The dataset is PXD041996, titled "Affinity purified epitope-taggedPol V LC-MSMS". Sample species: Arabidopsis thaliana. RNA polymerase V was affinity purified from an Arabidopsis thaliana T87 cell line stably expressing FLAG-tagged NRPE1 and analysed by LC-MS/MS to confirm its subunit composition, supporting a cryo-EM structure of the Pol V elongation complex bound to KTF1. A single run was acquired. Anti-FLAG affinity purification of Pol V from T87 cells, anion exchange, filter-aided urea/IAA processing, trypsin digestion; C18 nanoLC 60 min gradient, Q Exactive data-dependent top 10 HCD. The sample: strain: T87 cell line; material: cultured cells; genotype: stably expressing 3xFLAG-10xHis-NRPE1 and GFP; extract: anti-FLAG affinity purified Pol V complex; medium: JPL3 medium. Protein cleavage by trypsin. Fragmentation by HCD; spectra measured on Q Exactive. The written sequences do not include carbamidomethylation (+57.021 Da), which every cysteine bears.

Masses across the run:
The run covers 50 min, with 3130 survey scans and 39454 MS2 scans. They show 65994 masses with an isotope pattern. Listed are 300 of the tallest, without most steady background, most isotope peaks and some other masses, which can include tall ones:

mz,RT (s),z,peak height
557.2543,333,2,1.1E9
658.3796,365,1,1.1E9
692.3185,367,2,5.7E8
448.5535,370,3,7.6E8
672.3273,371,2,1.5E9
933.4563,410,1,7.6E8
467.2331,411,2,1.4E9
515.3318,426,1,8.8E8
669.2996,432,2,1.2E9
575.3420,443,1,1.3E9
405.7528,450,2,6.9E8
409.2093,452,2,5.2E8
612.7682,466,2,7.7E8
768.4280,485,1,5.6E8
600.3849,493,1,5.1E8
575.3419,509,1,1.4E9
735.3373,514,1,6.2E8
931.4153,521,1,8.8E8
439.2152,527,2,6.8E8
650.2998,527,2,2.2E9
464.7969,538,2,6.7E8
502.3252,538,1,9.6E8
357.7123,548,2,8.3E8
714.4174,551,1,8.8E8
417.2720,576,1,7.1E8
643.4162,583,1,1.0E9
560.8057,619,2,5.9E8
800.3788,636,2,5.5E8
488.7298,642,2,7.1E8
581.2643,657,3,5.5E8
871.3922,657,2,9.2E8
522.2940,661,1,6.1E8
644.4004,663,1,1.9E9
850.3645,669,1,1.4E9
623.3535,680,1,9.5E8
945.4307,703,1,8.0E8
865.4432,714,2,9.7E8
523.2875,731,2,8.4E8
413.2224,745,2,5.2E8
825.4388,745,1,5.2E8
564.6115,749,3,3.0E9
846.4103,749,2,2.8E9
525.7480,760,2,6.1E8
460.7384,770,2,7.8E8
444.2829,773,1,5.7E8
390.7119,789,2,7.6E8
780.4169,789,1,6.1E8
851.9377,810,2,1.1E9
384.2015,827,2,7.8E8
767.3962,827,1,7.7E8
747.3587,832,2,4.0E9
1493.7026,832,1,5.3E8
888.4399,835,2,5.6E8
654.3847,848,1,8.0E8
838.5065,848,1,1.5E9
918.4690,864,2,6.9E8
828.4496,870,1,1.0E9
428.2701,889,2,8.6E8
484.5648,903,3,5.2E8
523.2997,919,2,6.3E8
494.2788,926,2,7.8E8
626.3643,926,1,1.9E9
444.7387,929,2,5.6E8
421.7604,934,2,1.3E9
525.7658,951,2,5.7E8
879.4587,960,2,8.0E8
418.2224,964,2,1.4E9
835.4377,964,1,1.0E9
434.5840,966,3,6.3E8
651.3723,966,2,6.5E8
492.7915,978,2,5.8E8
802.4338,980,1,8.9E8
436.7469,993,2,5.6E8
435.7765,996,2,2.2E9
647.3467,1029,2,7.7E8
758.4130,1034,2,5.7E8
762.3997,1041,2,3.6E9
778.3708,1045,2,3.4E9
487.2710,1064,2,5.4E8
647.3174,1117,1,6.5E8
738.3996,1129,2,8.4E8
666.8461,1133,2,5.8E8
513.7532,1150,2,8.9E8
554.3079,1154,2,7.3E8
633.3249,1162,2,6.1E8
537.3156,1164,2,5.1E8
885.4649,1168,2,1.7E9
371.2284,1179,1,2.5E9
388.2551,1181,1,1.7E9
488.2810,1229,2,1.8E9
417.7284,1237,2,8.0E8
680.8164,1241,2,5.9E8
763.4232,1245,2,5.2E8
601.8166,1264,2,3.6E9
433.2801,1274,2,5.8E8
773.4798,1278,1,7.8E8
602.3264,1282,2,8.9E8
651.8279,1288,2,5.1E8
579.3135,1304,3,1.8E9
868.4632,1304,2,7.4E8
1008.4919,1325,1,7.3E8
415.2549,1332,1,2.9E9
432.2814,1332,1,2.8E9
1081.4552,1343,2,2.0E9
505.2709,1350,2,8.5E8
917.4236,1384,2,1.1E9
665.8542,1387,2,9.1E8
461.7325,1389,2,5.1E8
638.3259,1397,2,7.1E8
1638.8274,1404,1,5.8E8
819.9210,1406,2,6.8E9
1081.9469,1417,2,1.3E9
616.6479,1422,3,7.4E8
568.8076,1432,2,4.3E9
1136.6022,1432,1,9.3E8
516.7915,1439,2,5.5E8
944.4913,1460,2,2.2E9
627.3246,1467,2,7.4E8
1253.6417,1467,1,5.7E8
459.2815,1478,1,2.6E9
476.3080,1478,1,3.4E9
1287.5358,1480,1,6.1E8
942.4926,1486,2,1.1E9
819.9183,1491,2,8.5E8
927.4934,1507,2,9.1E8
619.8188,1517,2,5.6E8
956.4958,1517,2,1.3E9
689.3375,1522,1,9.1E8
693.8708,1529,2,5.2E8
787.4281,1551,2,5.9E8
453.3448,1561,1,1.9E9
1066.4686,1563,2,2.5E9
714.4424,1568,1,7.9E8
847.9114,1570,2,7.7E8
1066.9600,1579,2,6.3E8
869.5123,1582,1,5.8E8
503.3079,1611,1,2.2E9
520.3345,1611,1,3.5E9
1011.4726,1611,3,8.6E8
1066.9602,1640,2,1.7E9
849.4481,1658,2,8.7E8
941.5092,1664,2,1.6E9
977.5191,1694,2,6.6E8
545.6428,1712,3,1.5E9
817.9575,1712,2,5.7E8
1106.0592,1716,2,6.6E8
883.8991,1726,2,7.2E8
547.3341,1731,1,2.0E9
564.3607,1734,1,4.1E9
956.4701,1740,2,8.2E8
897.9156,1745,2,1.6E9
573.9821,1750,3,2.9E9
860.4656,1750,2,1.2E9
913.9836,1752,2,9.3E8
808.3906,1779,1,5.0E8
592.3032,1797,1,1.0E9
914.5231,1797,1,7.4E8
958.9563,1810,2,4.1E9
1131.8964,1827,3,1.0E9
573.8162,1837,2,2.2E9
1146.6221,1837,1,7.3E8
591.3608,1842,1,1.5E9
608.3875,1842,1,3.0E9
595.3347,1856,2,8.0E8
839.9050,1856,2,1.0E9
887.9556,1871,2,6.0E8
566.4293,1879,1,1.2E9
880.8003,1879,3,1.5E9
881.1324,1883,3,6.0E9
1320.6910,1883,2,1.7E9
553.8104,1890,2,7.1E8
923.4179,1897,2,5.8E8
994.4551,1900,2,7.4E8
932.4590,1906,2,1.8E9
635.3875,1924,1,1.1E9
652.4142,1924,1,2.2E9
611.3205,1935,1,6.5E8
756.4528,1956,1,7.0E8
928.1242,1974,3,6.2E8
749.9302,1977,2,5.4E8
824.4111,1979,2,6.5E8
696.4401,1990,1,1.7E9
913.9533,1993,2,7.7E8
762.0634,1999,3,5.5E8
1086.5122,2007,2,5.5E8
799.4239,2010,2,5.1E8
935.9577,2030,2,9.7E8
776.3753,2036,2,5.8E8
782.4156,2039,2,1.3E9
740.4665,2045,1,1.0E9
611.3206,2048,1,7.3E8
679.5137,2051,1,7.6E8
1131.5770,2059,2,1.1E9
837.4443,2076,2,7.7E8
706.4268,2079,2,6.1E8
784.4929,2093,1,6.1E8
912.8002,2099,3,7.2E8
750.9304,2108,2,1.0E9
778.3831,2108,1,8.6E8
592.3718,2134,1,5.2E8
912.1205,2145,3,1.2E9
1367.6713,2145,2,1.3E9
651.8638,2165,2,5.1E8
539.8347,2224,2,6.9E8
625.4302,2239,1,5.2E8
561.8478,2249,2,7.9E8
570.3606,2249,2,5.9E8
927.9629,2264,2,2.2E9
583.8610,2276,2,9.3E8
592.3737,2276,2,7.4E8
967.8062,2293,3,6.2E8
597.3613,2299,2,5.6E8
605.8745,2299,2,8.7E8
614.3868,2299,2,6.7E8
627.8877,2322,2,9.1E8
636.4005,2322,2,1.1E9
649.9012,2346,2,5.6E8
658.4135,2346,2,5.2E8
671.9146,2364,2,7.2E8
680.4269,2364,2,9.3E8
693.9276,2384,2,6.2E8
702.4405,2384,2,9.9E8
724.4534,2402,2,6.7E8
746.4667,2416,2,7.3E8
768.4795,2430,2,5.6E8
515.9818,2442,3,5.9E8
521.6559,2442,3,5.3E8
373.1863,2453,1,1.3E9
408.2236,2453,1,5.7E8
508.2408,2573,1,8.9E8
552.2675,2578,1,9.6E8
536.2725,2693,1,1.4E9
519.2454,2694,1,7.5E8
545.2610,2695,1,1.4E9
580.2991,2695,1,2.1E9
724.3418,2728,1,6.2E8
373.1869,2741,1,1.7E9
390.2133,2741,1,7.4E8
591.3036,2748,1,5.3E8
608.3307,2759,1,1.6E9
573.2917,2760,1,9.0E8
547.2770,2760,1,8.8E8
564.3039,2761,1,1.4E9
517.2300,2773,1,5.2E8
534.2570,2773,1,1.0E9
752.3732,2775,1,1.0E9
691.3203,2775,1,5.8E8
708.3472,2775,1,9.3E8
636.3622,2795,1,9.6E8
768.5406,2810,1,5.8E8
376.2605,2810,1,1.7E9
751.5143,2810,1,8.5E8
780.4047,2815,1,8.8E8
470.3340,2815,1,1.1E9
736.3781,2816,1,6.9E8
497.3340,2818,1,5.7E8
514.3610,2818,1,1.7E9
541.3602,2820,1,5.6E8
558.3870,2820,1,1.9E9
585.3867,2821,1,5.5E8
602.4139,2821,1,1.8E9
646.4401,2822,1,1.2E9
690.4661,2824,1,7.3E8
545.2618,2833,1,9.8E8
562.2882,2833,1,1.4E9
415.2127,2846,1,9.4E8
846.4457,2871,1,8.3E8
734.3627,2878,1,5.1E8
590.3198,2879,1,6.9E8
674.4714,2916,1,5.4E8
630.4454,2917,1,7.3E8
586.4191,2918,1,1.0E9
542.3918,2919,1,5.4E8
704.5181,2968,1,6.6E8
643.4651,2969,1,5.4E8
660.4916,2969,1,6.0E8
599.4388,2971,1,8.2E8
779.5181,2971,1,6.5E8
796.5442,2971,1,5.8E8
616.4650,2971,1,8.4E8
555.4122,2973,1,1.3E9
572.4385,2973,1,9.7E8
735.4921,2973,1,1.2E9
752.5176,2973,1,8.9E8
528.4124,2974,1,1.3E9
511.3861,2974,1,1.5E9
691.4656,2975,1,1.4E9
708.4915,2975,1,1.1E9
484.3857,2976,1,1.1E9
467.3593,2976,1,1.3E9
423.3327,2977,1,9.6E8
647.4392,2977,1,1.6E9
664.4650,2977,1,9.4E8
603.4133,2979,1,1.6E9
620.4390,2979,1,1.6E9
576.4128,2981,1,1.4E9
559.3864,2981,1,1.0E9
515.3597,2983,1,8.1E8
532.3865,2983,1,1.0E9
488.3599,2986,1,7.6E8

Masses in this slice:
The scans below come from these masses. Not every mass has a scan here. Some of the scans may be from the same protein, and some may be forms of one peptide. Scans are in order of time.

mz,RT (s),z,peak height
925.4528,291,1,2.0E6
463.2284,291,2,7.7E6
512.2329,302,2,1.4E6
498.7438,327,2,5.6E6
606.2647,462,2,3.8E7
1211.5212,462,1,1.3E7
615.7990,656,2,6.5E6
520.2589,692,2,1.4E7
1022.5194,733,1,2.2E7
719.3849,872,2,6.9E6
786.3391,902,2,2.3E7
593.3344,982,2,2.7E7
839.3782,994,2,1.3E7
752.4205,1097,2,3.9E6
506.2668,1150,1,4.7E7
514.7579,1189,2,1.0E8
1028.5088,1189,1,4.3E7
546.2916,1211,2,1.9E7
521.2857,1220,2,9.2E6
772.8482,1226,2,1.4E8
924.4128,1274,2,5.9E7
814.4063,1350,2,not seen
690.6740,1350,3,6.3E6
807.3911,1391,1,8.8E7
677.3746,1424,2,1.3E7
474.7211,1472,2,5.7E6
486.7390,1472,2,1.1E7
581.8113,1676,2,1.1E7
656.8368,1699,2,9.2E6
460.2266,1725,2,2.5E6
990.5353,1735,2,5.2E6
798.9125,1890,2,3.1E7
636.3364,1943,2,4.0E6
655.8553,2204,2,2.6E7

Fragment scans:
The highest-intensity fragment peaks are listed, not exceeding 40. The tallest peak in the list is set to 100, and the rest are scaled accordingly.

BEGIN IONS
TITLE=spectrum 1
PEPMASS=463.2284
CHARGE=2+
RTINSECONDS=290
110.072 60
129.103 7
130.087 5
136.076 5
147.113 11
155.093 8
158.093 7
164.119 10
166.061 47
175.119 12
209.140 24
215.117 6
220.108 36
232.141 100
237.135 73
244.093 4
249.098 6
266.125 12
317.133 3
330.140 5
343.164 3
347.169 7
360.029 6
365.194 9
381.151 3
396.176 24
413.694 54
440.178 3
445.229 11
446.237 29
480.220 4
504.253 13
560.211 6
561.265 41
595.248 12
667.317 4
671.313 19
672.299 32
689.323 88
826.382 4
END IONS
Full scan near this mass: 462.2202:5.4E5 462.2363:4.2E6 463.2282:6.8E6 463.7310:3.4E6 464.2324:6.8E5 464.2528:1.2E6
Suggested sequence: VHQDVDGR
Probability: 99%
Protein: Ketol-acid reductoisomerase, chloroplastic (At3g58610, Q05758)
Fragment assignments: 175.12 y1; 232.14 y2; 347.17 y3; 446.24 y4; 561.27 y5; 689.32 y6; 826.38 y7; 413.69 y7 2+; 237.14 b2; 365.19 b3; 480.22 b4; 158.09 y1-NH3; 215.12 y2-NH3; 330.14 y3-NH3; 671.31 y6-H2O; 672.30 y6-NH3; 209.14 a2; 244.09 internal QD; 266.13 internal HQ; 343.16 internal QDV; 381.15 internal HQD; 110.07 imm H

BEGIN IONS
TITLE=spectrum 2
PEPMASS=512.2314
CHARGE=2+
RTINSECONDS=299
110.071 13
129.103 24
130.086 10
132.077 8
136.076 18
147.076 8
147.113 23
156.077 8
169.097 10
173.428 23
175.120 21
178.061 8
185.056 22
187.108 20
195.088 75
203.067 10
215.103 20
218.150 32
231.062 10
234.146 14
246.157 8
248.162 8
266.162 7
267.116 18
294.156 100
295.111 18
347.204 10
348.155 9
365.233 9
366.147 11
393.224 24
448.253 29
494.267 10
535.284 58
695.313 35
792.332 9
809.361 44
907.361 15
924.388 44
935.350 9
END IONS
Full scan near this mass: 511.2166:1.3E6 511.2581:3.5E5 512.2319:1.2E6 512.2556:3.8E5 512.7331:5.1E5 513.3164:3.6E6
Suggested sequence: VDNCSTTAR
Probability: 99%
Protein: Ketol-acid reductoisomerase, chloroplastic (At3g58610, Q05758)
Fragment assignments: 175.12 y1; 246.16 y2; 347.20 y3; 448.25 y4; 535.28 y5; 695.31 y6; 809.36 y7; 924.39 y8; 215.10 b2; 792.33 y7-NH3; 907.36 y8-NH3; 187.11 a2

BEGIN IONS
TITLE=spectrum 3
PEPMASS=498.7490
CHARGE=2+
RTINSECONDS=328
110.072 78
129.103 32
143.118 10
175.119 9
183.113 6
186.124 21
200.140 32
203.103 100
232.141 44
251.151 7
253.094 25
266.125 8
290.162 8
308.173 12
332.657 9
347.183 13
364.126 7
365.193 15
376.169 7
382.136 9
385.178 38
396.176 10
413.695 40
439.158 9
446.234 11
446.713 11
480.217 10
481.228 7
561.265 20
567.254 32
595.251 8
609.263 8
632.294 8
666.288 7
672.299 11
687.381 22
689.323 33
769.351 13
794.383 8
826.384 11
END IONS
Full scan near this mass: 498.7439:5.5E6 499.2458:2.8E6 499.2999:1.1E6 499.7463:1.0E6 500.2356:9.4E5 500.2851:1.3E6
Against scan 1, the neutral mass is about 71.04 Da heavier. Recurring here: that scan's y1, y2, y4, y5, y6, y7 and y7 2+. Shifted by that mass: scan 1's b2 to 308.17 (b3 here).
Suggested sequence: AVHQDVDGR
Probability: 99%
Protein: Ketol-acid reductoisomerase, chloroplastic (At3g58610, Q05758)
Fragment assignments: 175.12 y1; 232.14 y2; 446.23 y4; 561.27 y5; 689.32 y6; 826.38 y7; 413.70 y7 2+; 308.17 b3; 672.30 y6-NH3; 290.16 b3-H2O; 143.12 a2; 365.19 internal VHQ; 110.07 imm H

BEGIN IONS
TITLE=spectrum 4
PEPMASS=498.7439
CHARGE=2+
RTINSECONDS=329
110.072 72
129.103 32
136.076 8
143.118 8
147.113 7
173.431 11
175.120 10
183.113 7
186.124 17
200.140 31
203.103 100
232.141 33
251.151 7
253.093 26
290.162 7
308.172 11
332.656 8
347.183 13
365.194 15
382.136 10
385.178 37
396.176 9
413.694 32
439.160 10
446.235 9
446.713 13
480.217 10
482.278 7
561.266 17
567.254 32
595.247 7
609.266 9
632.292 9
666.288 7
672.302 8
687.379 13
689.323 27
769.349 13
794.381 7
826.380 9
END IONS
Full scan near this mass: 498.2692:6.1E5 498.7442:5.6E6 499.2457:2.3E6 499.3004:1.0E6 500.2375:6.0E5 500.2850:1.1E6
Same precursor as scan 3 and at about the same time. The peaks in common include scan 3's b3, y1, y2, y4, y5, y6, y7 and y7 2+.
Suggested sequence: AVHQDVDGR
Probability: 90%
Protein: Ketol-acid reductoisomerase, chloroplastic (At3g58610, Q05758)
Fragment assignments: 175.12 y1; 232.14 y2; 446.24 y4; 561.27 y5; 689.32 y6; 826.38 y7; 413.69 y7 2+; 308.17 b3; 672.30 y6-NH3; 290.16 b3-H2O; 143.12 a2; 365.19 internal VHQ; 480.22 internal VHQD; 110.07 imm H

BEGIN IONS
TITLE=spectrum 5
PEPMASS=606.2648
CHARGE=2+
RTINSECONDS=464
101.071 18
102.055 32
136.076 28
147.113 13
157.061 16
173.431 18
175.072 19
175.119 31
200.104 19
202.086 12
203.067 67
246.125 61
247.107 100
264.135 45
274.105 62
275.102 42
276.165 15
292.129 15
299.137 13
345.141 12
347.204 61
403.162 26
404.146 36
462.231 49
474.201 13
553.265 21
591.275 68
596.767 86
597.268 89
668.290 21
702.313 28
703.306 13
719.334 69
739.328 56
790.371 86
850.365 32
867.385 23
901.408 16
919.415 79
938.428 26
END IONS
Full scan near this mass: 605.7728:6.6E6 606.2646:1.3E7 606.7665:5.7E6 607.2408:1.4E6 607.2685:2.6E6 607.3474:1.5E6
Suggested sequence: SDAAQADNYEK
Probability: 99%
Protein: Ketol-acid reductoisomerase, chloroplastic (At3g58610, Q05758)
Fragment assignments: 147.11 y1; 553.27 y4; 668.29 y5; 739.33 y6; 867.39 y7; 938.43 y8; 203.07 b2; 274.11 b3; 345.14 b4; 850.37 y7-NH3; 175.07 a2; 101.07 imm Q; 102.06 imm E; 136.08 imm Y

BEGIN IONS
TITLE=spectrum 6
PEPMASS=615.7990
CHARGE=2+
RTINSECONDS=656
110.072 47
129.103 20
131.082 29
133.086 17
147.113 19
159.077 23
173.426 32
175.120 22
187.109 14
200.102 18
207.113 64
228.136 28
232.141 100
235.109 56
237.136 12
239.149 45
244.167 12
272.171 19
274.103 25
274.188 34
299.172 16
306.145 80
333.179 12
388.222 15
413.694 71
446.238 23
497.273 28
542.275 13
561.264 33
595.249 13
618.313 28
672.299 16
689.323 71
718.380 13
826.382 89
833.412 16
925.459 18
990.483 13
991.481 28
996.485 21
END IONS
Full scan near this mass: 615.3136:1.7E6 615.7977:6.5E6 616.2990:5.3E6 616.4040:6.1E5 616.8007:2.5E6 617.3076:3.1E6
Compared with scan 3, the neutral mass is about 234.10 Da heavier. The peaks in common include that scan's y1, y2, y4, y5, y6, y7 and y7 2+. Moved by the same mass: that scan's b3 to 542.28 (b5 here).
Suggested sequence: SFAVHQDVDGR
Probability: 99%
Protein: Ketol-acid reductoisomerase, chloroplastic (At3g58610, Q05758)
Fragment assignments: 175.12 y1; 232.14 y2; 446.24 y4; 561.26 y5; 689.32 y6; 826.38 y7; 413.69 y7 2+; 925.46 y8; 996.49 y9; 235.11 b2; 306.15 b3; 542.28 b5; 672.30 y6-NH3; 207.11 a2; 237.14 internal VH; 110.07 imm H

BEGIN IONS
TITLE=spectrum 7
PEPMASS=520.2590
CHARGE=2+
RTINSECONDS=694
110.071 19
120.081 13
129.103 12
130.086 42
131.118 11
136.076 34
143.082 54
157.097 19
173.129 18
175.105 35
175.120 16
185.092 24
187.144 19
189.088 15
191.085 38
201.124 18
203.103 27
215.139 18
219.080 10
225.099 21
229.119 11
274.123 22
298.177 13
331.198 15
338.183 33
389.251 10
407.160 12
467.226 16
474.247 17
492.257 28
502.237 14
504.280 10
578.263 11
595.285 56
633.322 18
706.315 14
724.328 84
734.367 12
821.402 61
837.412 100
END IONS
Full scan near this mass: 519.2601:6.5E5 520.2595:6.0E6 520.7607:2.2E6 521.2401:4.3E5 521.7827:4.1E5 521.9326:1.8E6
Suggested sequence: TTLEQEYR
Probability: 99%
Protein: Ketol-acid reductoisomerase, chloroplastic (At3g58610, Q05758)
Fragment assignments: 175.12 y1; 338.18 y2; 467.23 y3; 595.29 y4; 724.33 y5; 837.41 y6; 203.10 b2; 578.26 y4-NH3; 706.32 y5-H2O; 185.09 b2-H2O; 298.18 b3-H2O; 175.11 a2; 187.14 internal TL-CO; 215.14 internal TL; 136.08 imm Y

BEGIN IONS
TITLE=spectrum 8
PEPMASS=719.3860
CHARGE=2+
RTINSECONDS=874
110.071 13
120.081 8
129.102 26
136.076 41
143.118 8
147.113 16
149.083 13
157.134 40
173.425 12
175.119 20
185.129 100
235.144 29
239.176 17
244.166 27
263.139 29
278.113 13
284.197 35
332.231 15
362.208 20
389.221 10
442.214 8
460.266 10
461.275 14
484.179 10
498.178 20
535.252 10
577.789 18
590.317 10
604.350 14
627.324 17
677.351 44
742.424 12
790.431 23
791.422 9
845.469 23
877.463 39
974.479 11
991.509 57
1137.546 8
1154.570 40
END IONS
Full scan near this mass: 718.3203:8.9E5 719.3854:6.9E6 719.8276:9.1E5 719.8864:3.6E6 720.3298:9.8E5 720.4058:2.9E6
Suggested sequence: LAVYNSLSEEGKK
Probability: 99%
Protein: Ketol-acid reductoisomerase, chloroplastic (At3g58610, Q05758)
Fragment assignments: 147.11 y1; 332.23 y3; 461.28 y4; 590.32 y5; 677.35 y6; 790.43 y7; 877.46 y8; 991.51 y9; 1154.57 y10; 577.79 y10 2+; 627.32 y11 2+; 185.13 b2; 284.20 b3; 129.10 y1-H2O; 974.48 y9-NH3; 1137.55 y10-NH3; 157.13 a2; 235.14 internal VY-CO; 263.14 internal VY; 278.11 internal YN; 136.08 imm Y

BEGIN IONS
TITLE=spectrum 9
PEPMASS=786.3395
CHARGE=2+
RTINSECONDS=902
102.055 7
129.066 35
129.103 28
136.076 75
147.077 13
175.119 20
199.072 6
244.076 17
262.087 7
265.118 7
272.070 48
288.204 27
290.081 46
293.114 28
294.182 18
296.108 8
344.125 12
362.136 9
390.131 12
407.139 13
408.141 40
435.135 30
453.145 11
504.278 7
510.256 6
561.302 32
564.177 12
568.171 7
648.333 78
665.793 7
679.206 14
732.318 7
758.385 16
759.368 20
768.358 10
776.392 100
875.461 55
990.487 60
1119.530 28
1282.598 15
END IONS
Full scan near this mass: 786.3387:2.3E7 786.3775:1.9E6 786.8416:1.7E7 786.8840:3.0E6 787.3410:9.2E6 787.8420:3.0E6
Suggested sequence: ECYEDVQSGSEIR
Probability: 99%
Protein: Ketol-acid reductoisomerase, chloroplastic (At3g58610, Q05758)
Fragment assignments: 175.12 y1; 288.20 y2; 504.28 y4; 561.30 y5; 648.33 y6; 776.39 y7; 875.46 y8; 990.49 y9; 1119.53 y10; 1282.60 y11; 290.08 b2; 453.15 b3; 758.39 y7-H2O; 759.37 y7-NH3; 272.07 b2-H2O; 435.14 b3-H2O; 564.18 b4-H2O; 679.21 b5-H2O; 102.06 a1; 262.09 a2; 265.12 internal YE-CO; 293.11 internal YE; 390.13 internal YED-H2O; 408.14 internal YED; 568.17 internal CYED; 136.08 imm Y

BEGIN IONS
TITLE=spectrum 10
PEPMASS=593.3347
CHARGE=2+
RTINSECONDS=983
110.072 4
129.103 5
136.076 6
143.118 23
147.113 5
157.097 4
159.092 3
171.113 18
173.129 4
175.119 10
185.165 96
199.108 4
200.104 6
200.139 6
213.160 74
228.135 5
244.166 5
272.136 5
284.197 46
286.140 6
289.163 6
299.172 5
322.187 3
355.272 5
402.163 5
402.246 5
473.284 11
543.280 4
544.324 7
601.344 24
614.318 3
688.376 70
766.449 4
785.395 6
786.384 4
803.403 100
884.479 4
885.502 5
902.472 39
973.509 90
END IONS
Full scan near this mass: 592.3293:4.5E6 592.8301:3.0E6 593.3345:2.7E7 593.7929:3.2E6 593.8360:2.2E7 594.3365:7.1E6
Suggested sequence: LVAVDSGAAINR
Probability: 99%
Protein: Ketol-acid reductoisomerase, chloroplastic (At3g58610, Q05758)
Fragment assignments: 175.12 y1; 289.16 y2; 402.25 y3; 473.28 y4; 544.32 y5; 601.34 y6; 688.38 y7; 803.40 y8; 902.47 y9; 973.51 y10; 213.16 b2; 284.20 b3; 272.14 y2-NH3; 785.40 y8-H2O; 786.38 y8-NH3; 185.17 a2; 143.12 internal VA-CO; 171.11 internal VA; 200.10 internal GAA; 200.14 internal IN-CO; 228.14 internal IN; 286.14 internal AVD; 299.17 internal AIN

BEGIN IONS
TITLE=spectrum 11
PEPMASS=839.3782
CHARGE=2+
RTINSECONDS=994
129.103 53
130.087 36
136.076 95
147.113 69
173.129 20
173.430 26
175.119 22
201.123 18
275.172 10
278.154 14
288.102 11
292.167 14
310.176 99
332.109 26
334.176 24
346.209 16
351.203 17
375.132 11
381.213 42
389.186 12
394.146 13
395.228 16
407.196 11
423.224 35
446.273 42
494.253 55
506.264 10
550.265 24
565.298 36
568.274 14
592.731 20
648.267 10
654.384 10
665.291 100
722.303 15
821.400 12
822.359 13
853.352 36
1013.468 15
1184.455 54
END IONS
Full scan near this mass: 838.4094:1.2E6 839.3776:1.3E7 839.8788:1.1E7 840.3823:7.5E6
Suggested sequence: RYTEN[Deamidated]GMSEDLAYK
Probability: 99%
Protein: Ketol-acid reductoisomerase, chloroplastic (At3g58610, Q05758)
Fragment assignments: 147.11 y1; 310.18 y2; 381.21 y3; 1013.47 y9; 550.27 b4; 665.29 b5; 853.35 b7; 1184.46 b10; 592.73 b10 2+; 129.10 y1-H2O; 130.09 y1-NH3; 292.17 y2-H2O; 648.27 b5-NH3; 332.11 internal SED; 136.08 imm Y

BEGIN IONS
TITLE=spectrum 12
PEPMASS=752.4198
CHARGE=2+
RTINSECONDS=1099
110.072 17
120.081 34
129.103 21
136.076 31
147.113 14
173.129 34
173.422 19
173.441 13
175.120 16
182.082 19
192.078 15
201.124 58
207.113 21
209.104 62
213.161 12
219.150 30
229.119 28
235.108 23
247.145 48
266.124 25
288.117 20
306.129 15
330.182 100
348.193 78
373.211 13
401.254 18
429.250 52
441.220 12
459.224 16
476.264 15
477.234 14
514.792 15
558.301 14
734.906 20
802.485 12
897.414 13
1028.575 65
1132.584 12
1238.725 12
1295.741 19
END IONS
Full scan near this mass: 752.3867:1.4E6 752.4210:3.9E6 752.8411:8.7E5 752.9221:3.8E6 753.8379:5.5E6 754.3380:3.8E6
Suggested sequence: AHGPIPETGSVVIAR
Probability: 90%
Protein: hypothetical protein (AT9943_LOCUS20785, A0A7G2FF59)
Fragment assignments: 175.12 y1; 802.49 y8; 1028.58 y10; 514.79 y10 2+; 1238.73 y12; 1295.74 y13; 209.10 b2; 266.12 b3; 476.26 b5; 110.07 imm H

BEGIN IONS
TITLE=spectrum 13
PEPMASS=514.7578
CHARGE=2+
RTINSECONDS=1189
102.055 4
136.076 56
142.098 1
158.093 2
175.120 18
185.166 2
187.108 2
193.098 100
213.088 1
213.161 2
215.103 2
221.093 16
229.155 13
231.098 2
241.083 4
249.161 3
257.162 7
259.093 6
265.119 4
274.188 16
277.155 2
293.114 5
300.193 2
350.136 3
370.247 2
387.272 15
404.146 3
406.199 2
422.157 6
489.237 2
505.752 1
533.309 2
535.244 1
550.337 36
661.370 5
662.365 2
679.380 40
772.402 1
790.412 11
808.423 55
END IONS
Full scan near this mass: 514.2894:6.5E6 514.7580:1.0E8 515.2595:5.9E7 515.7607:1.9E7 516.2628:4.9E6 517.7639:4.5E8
Suggested sequence: GYEEYIVR
Probability: 99%
Protein: Ketol-acid reductoisomerase, chloroplastic (At3g58610, Q05758)
Fragment assignments: 175.12 y1; 274.19 y2; 387.27 y3; 550.34 y4; 679.38 y5; 808.42 y6; 221.09 b2; 350.14 b3; 158.09 y1-NH3; 257.16 y2-NH3; 370.25 y3-NH3; 533.31 y4-NH3; 661.37 y5-H2O; 790.41 y6-H2O; 193.10 a2; 505.75 precursor-H2O 2+; 185.17 internal IV-CO; 213.16 internal IV; 231.10 internal EE-CO; 241.08 internal EE-H2O; 249.16 internal YI-CO; 259.09 internal EE; 265.12 internal YE-CO; 277.16 internal YI; 293.11 internal YE; 404.15 internal YEE-H2O; 406.20 internal EYI; 422.16 internal YEE; 535.24 internal EEYI; 102.06 imm E; 136.08 imm Y

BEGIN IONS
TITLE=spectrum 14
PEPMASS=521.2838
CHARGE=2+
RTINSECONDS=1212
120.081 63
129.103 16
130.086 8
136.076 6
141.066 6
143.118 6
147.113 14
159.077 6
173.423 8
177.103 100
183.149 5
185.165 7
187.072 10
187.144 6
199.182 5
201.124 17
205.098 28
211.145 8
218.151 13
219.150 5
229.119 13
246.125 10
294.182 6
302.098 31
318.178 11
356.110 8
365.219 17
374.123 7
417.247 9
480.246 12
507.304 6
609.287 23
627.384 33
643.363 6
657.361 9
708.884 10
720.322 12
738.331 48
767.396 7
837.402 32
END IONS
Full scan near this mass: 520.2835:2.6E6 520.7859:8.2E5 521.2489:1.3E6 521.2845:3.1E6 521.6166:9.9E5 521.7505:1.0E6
Suggested sequence: ADDLPLVGNK
Probability: 99%
Protein: 2-Cys peroxiredoxin BAS1, chloroplastic (BAS1, Q96291) (or a close relative)
Fragment assignments: 147.11 y1; 318.18 y3; 417.25 y4; 627.38 y6; 187.07 b2; 302.10 b3; 129.10 y1-H2O; 130.09 y1-NH3; 159.08 a2

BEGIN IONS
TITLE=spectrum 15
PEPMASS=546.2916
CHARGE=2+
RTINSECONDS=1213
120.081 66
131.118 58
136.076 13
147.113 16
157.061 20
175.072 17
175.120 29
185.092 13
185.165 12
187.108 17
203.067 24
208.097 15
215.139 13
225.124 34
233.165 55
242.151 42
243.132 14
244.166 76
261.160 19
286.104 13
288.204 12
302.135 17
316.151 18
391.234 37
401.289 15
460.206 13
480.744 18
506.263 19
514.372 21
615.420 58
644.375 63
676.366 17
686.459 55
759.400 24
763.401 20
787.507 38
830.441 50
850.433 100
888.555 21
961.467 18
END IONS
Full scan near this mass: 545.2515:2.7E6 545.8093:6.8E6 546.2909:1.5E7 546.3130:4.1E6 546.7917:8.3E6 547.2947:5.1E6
Suggested sequence: LQSSGLDFPK
Probability: 99%
Protein: Ketol-acid reductoisomerase, chloroplastic (At3g58610, Q05758)
Fragment assignments: 147.11 y1; 244.17 y2; 391.23 y3; 506.26 y4; 676.37 y6; 763.40 y7; 850.43 y8; 242.15 b2; 961.47 y9-NH3; 480.74 y9-H2O 2+; 225.12 b2-NH3; 120.08 imm F

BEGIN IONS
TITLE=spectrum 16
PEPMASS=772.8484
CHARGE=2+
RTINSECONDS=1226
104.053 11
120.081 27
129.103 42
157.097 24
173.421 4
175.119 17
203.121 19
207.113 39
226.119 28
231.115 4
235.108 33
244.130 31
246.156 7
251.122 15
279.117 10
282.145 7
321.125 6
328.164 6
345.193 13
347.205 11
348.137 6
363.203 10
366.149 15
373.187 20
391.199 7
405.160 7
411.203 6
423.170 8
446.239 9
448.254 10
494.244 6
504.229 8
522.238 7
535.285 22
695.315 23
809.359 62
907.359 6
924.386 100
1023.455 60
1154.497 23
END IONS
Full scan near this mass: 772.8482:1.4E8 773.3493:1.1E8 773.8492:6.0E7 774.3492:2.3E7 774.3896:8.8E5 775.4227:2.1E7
Relative to scan 2, this peptide measures about 521.23 Da heavier. Recurring here: that scan's y1, y2, y3, y4, y5, y6, y7 and y8.
Suggested sequence: GVSFMVDNCSTTAR
Probability: 99%
Protein: Ketol-acid reductoisomerase, chloroplastic (At3g58610, Q05758)
Fragment assignments: 175.12 y1; 246.16 y2; 347.21 y3; 448.25 y4; 535.29 y5; 695.32 y6; 809.36 y7; 924.39 y8; 1023.46 y9; 1154.50 y10; 157.10 b2; 244.13 b3; 391.20 b4; 522.24 b5; 907.36 y8-NH3; 226.12 b3-H2O; 373.19 b4-H2O; 504.23 b5-H2O; 129.10 a2; 363.20 a4; 494.24 a5; 203.12 internal MV-CO; 207.11 internal SF-CO; 231.12 internal MV; 235.11 internal SF; 251.12 internal FM-CO; 279.12 internal FM; 348.14 internal SFM-H2O; 366.15 internal SFM; 104.05 imm M; 120.08 imm F

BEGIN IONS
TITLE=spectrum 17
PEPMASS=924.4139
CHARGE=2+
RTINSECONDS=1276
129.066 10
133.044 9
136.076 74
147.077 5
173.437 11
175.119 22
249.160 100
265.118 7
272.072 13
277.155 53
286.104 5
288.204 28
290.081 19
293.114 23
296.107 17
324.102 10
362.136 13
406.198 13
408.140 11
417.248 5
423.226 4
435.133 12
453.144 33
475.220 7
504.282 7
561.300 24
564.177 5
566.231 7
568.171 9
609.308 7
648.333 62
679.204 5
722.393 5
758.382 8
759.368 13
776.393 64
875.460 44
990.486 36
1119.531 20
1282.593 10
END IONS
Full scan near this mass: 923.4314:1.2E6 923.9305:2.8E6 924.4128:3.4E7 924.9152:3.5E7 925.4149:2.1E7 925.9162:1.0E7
Against scan 9, the neutral mass is about 276.15 Da heavier. The peaks in common include that scan's y4, y5, y6, y7, y8, y9, y10 and y11. Shifted by that mass: scan 9's b2 to 566.23 (b4 here).
Suggested sequence: LYECYEDVQSGSEIR
Probability: 99%
Protein: Ketol-acid reductoisomerase, chloroplastic (At3g58610, Q05758)
Fragment assignments: 175.12 y1; 288.20 y2; 417.25 y3; 504.28 y4; 561.30 y5; 648.33 y6; 776.39 y7; 875.46 y8; 990.49 y9; 1119.53 y10; 1282.59 y11; 277.16 b2; 406.20 b3; 566.23 b4; 758.38 y7-H2O; 759.37 y7-NH3; 249.16 a2; 265.12 internal YE-CO; 272.07 internal EC-H2O; 290.08 internal EC; 293.11 internal YE; 296.11 internal CY-CO; 324.10 internal CY; 408.14 internal YED; 435.13 internal YEC-H2O; 453.14 internal YEC; 568.17 internal CYED; 133.04 imm C(cam); 136.08 imm Y

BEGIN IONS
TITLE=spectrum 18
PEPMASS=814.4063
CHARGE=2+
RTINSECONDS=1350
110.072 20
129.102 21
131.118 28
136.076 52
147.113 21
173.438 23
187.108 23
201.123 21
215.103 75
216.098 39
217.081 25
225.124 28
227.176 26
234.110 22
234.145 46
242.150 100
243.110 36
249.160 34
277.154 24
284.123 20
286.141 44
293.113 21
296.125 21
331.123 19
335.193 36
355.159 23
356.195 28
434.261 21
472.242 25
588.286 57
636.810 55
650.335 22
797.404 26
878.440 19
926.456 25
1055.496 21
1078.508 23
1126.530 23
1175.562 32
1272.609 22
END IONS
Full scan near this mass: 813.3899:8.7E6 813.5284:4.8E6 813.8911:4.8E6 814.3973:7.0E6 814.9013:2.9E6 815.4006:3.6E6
Suggested sequence: IQNPPPEQIFDDSK
Probability: 90%
Protein: Uncharacterized protein At3g61260 (At3g61260, Q9M2D8)
Fragment assignments: 147.11 y1; 234.15 y2; 1078.51 y9; 1175.56 y10; 588.29 y10 2+; 1272.61 y11; 636.81 y11 2+; 242.15 b2; 356.20 b3; 129.10 y1-H2O; 225.12 b2-NH3; 355.16 internal PEQ

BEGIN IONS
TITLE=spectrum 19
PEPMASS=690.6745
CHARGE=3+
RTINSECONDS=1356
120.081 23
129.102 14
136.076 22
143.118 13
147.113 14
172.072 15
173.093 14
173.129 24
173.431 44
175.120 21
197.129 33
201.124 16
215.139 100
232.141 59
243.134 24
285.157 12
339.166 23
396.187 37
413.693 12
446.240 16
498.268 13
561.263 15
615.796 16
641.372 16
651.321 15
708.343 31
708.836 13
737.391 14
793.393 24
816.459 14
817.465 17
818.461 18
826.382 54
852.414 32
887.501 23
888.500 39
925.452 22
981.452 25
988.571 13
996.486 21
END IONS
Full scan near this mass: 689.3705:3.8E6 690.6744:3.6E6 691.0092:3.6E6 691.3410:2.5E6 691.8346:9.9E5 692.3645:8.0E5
Against scan 6, the neutral mass is about 839.42 Da heavier. Shared peaks include that scan's y1, y2, y4, y5, y7, y7 2+, y8 and y9.
Suggested sequence: EINGAGINASFAVHQDVDGR
Probability: 99%
Protein: Ketol-acid reductoisomerase, chloroplastic (At3g58610, Q05758)
Fragment assignments: 175.12 y1; 232.14 y2; 446.24 y4; 561.26 y5; 826.38 y7; 413.69 y7 2+; 925.45 y8; 996.49 y9; 615.80 y11 2+; 651.32 y12 2+; 708.34 y13 2+; 793.39 y15 2+; 243.13 b2; 339.17 b3-H2O; 396.19 b4-H2O; 215.14 a2; 172.07 internal NG; 285.16 internal ING; 120.08 imm F

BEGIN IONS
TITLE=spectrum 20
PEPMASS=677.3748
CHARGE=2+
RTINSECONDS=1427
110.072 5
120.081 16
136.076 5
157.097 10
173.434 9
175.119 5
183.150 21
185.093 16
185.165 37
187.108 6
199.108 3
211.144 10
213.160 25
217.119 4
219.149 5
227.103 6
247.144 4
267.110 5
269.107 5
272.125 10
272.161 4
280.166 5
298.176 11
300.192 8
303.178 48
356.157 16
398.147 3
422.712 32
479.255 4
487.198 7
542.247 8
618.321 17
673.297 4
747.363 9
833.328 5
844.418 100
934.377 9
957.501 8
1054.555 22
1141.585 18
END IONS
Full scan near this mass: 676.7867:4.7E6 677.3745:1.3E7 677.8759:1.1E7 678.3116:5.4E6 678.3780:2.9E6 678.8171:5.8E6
Suggested sequence: IVSPLPESIDQR
Probability: 80%
Not ruled out: IVSPLPESLDQR, probability 20%
Protein: hypothetical protein (AT9943_LOCUS20785, A0A7G2FF59)
Fragment assignments (best match): 175.12 y1; 303.18 y2; 618.32 y5; 747.36 y6; 844.42 y7; 422.71 y7 2+; 957.50 y8; 479.26 y8 2+; 1054.56 y9; 1141.59 y10; 213.16 b2; 300.19 b3; 185.17 a2; 157.10 internal SP-CO; 183.15 internal PL-CO; 185.09 internal SP; 187.11 internal VS; 199.11 internal PE-CO; 211.14 internal PL; 227.10 internal PE; 280.17 internal SPL-H2O; 298.18 internal SPL; 542.25 internal PESID

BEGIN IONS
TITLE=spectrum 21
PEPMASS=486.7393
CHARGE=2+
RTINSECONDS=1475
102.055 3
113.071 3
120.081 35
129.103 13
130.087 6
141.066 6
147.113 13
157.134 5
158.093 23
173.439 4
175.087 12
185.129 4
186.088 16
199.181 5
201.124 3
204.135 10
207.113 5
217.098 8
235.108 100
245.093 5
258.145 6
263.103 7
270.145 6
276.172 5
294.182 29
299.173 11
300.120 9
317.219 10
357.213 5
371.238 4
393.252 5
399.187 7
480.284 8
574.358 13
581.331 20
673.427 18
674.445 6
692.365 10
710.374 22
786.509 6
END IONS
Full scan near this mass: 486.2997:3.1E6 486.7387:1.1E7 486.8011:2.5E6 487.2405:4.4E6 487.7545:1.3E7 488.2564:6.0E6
Suggested sequence: DFETSVFK
Probability: 99%
Protein: Ketol-acid reductoisomerase, chloroplastic (At3g58610, Q05758)
Fragment assignments: 147.11 y1; 294.18 y2; 393.25 y3; 480.28 y4; 581.33 y5; 710.37 y6; 263.10 b2; 129.10 y1-H2O; 130.09 y1-NH3; 276.17 y2-H2O; 692.37 y6-H2O; 245.09 b2-H2O; 235.11 a2; 102.06 imm E; 120.08 imm F

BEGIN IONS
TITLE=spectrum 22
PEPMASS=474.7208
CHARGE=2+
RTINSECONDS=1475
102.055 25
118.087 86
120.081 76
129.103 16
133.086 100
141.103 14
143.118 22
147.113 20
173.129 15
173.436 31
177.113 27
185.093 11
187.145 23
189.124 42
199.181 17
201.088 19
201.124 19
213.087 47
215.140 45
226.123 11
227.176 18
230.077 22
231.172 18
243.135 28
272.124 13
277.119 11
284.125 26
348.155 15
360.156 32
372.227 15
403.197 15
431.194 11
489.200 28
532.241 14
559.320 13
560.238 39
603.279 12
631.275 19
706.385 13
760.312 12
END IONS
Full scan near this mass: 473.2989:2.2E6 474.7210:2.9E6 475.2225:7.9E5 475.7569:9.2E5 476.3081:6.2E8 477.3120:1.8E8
Suggested sequence: APDFEAEAV
Probability: 99%
Protein: 2-Cys peroxiredoxin BAS1, chloroplastic (BAS1, Q96291) (or a close relative)
Fragment assignments: 118.09 y1; 189.12 y2; 284.13 b3; 431.19 b4; 560.24 b5; 631.28 b6; 760.31 b7; 141.10 a2; 403.20 a4; 532.24 a5; 603.28 a6; 272.12 internal AEA; 348.16 internal FEA; 360.16 internal PDF; 489.20 internal PDFE; 102.06 imm E; 120.08 imm F

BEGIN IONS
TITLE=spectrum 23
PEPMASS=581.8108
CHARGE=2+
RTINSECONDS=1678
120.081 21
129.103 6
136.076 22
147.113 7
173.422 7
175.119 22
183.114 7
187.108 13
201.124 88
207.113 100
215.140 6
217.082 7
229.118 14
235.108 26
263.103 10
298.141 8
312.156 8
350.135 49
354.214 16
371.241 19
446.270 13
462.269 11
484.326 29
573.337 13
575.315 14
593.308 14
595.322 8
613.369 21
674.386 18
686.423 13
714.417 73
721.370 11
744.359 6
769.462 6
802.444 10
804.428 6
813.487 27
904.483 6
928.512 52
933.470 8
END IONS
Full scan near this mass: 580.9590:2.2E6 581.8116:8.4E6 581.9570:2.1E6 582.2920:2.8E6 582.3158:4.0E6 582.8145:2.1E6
Suggested sequence: SFDVTELPVR
Probability: 99%
Protein: Coatomer subunit beta'-1 (At1g79990, Q9CAA0)
Fragment assignments: 175.12 y1; 371.24 y3; 484.33 y4; 613.37 y5; 714.42 y6; 813.49 y7; 928.51 y8; 235.11 b2; 350.14 b3; 354.21 y3-NH3; 207.11 a2; 183.11 internal VT-H2O; 201.12 internal VT; 263.10 internal FD; 120.08 imm F

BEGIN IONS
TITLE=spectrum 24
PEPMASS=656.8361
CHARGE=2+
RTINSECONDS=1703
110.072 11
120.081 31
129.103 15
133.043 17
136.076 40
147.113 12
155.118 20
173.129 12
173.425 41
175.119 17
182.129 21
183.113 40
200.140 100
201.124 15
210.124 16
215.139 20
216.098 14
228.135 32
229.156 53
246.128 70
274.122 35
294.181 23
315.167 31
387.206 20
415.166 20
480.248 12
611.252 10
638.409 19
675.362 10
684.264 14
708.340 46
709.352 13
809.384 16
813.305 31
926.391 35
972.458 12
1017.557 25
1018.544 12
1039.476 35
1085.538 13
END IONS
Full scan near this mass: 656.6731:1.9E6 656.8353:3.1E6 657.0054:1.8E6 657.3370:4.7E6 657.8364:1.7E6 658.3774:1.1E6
Suggested sequence: QVLYTPMADFK
Probability: 99%
Protein: Uncharacterized protein At2g22400 (At2g22400, Q9SJZ4)
Fragment assignments: 147.11 y1; 294.18 y2; 480.25 y4; 708.34 y6; 809.38 y7; 972.46 y8; 1085.54 y9; 228.14 b2; 129.10 y1-H2O; 210.12 b2-H2O; 200.14 a2; 415.17 internal PMAD; 120.08 imm F; 136.08 imm Y

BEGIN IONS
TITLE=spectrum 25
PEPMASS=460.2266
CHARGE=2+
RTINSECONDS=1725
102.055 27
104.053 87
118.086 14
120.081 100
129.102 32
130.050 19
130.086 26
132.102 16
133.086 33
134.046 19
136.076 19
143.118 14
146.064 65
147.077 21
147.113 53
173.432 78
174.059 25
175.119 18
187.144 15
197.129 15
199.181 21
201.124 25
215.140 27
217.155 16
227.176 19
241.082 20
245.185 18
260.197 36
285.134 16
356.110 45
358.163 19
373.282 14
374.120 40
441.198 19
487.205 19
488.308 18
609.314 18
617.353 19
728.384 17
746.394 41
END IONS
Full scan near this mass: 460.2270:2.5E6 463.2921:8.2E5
Suggested sequence: [Acetyl]-MEEDLIK
Probability: 99%
Protein: Cyclase-associated protein 1 (CAP1, O65902)
Fragment assignments: 147.11 y1; 260.20 y2; 373.28 y3; 488.31 y4; 617.35 y5; 746.39 y6; 174.06 b1; 129.10 y1-H2O; 130.09 y1-NH3; 728.38 y6-H2O; 146.06 a1; 356.11 internal EED-H2O; 358.16 internal EDL; 374.12 internal EED; 487.21 internal EEDL; 102.06 imm E; 104.05 imm M

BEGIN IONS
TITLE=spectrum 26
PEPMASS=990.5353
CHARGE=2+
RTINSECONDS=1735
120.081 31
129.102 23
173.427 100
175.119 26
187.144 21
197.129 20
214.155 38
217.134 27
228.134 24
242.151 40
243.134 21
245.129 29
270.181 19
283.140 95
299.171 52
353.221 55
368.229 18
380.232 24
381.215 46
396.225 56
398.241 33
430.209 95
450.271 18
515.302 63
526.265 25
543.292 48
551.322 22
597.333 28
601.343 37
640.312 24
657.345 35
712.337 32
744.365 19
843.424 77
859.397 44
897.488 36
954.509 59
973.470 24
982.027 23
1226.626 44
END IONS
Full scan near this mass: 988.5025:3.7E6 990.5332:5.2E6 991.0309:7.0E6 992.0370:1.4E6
Suggested sequence: QIGVIGWGSQGPAQAQNLR
Probability: 90%
Protein: Ketol-acid reductoisomerase, chloroplastic (At3g58610, Q05758)
Fragment assignments: 175.12 y1; 601.34 y5; 897.49 y8; 954.51 y9; 1226.63 y12; 242.15 b2; 299.17 b3; 398.24 b4; 380.23 b4-H2O; 381.22 b4-NH3; 551.32 b6-NH3; 214.16 a2; 270.18 internal IGV; 283.14 internal QGP

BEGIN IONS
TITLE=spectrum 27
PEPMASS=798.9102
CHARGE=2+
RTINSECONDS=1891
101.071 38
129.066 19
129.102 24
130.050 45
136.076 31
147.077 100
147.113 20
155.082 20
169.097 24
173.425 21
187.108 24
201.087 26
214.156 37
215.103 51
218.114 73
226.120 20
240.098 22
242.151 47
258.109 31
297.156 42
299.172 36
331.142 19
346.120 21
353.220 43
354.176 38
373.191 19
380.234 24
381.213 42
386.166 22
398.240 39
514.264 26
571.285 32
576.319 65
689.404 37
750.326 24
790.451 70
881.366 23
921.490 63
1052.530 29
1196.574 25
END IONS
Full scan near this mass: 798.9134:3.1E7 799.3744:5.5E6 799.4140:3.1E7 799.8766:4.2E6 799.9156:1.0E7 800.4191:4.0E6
Against scan 26, this peptide measures about 383.25 Da lighter. Shared peaks include scan 26's b2, b3 and b4.
Suggested sequence: QIGVIGWGSQGPAQAQ
Probability: 90%
Protein: Ketol-acid reductoisomerase, chloroplastic (At3g58610, Q05758)
Fragment assignments: 147.08 y1; 218.11 y2; 514.26 y5; 571.29 y6; 242.15 b2; 299.17 b3; 398.24 b4; 129.07 y1-H2O; 130.05 y1-NH3; 201.09 y2-NH3; 380.23 b4-H2O; 381.21 b4-NH3; 101.07 a1; 214.16 a2; 155.08 internal GP; 169.10 internal PA; 226.12 internal GPA; 297.16 internal PAQ; 331.14 internal WGS; 354.18 internal QGPA

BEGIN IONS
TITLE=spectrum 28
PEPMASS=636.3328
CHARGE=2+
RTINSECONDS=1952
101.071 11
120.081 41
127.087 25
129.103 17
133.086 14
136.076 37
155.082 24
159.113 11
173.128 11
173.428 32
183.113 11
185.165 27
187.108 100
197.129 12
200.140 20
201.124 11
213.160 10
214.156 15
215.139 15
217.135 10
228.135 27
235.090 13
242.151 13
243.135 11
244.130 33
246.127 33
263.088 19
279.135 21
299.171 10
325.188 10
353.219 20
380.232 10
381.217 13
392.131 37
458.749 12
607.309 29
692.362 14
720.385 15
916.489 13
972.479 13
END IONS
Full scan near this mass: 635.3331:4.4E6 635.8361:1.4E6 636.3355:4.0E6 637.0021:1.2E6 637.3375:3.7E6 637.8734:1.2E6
Suggested sequence: VSLDFETSVFK
Probability: 55%
Protein: Ketol-acid reductoisomerase, chloroplastic (At3g58610, Q05758), if the peptide is right
Fragment assignments: 972.48 y8; 187.11 b2; 129.10 y1-H2O; 692.36 y6-H2O; 159.11 a2; 120.08 imm F

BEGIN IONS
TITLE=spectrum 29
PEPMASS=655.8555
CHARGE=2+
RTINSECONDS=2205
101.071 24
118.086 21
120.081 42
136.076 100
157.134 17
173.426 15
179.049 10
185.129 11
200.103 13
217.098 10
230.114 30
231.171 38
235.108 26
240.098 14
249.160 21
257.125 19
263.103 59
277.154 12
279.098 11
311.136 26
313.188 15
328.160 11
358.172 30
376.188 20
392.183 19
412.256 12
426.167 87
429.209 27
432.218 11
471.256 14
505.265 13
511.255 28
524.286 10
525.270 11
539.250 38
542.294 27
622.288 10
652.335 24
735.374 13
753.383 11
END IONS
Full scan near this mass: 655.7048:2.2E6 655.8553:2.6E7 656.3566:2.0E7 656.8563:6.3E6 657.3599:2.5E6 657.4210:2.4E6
Suggested sequence: FDYILTQQALV
Probability: 99%
Protein: Ketol-acid reductoisomerase, chloroplastic (At3g58610, Q05758)
Fragment assignments: 118.09 y1; 231.17 y2; 263.10 b2; 426.17 b3; 539.25 b4; 652.34 b5; 753.38 b6; 412.26 y4-H2O; 735.37 b6-H2O; 235.11 a2; 511.26 a4; 157.13 internal AL-CO; 185.13 internal AL; 200.10 internal QA; 230.11 internal TQ; 249.16 internal YI-CO; 257.13 internal QQ; 277.15 internal YI; 279.10 internal DY; 313.19 internal QAL; 328.16 internal QQA; 358.17 internal TQQ; 392.18 internal DYI; 429.21 internal TQQA; 471.26 internal LTQQ; 505.27 internal DYIL; 101.07 imm Q; 120.08 imm F; 136.08 imm Y

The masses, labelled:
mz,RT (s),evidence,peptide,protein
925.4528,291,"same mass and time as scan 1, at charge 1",VHQDVDGR,At3g58610
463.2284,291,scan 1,VHQDVDGR,At3g58610
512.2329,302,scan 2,VDNCSTTAR,At3g58610
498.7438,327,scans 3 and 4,AVHQDVDGR,At3g58610
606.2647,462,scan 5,SDAAQADNYEK,At3g58610
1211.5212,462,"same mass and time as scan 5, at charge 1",SDAAQADNYEK,At3g58610
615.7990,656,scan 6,SFAVHQDVDGR,At3g58610
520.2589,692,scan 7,TTLEQEYR,At3g58610
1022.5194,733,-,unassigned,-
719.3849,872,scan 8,LAVYNSLSEEGKK,At3g58610
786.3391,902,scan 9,ECYEDVQSGSEIR,At3g58610
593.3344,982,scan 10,LVAVDSGAAINR,At3g58610
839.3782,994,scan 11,RYTEN[Deamidated]GMSEDLAYK,At3g58610
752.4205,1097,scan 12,AHGPIPETGSVVIAR,hypothetical protein (A0A7G2FF59)
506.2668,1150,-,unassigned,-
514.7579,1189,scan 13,GYEEYIVR,At3g58610
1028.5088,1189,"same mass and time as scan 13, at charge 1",GYEEYIVR,At3g58610
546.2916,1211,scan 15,LQSSGLDFPK,At3g58610
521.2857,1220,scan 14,ADDLPLVGNK,BAS1 (or a close relative)
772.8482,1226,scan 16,GVSFMVDNCSTTAR,At3g58610
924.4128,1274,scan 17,LYECYEDVQSGSEIR,At3g58610
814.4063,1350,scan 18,IQNPPPEQIFDDSK,At3g61260
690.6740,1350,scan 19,EINGAGINASFAVHQDVDGR,At3g58610
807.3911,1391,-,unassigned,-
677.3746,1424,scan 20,IVSPLPESIDQR (I or L uncertain),hypothetical protein (A0A7G2FF59)
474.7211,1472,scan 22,APDFEAEAV,BAS1 (or a close relative)
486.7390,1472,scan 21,DFETSVFK,At3g58610
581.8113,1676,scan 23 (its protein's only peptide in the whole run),SFDVTELPVR,At1g79990 (rests on one peptide)
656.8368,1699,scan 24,QVLYTPMADFK,Uncharacterized protein At2g22400 (Q9SJZ4)
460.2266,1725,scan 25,[Acetyl]-MEEDLIK,CAP1
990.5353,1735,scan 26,QIGVIGWGSQGPAQAQNLR,At3g58610
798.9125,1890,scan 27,QIGVIGWGSQGPAQAQ,At3g58610
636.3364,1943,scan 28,VSLDFETSVFK (uncertain),"At3g58610, if the peptide is right"
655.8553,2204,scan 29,FDYILTQQALV,At3g58610

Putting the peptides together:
- Scans 1, 2, 3, 4, 5, 6, 7, 8, 9, 10, 11, 13, 15, 16, 17, 19, 21, 26, 27 and 29: 19 peptides of Ketol-acid reductoisomerase, chloroplastic (At3g58610, Q05758). These scans cover residues 81-88, 96-103, 121-139, 195-205, 227-236, 261-280, 300-307, 331-344, 364-376, 393-407, 503-516 and 526-546 of its 591 residues. Scan 28 may belong here too.
- Scans 12 and 20: 2 peptides of hypothetical protein (AT9943_LOCUS20785, A0A7G2FF59). These scans cover residues 41-52 and 62-76 of its 497 residues.
- Scans 14 and 22: 2 peptides of 2-Cys peroxiredoxin BAS1, chloroplastic (BAS1, Q96291). These scans cover residues 69-87 of its 266 residues. Each could also come from a close relative.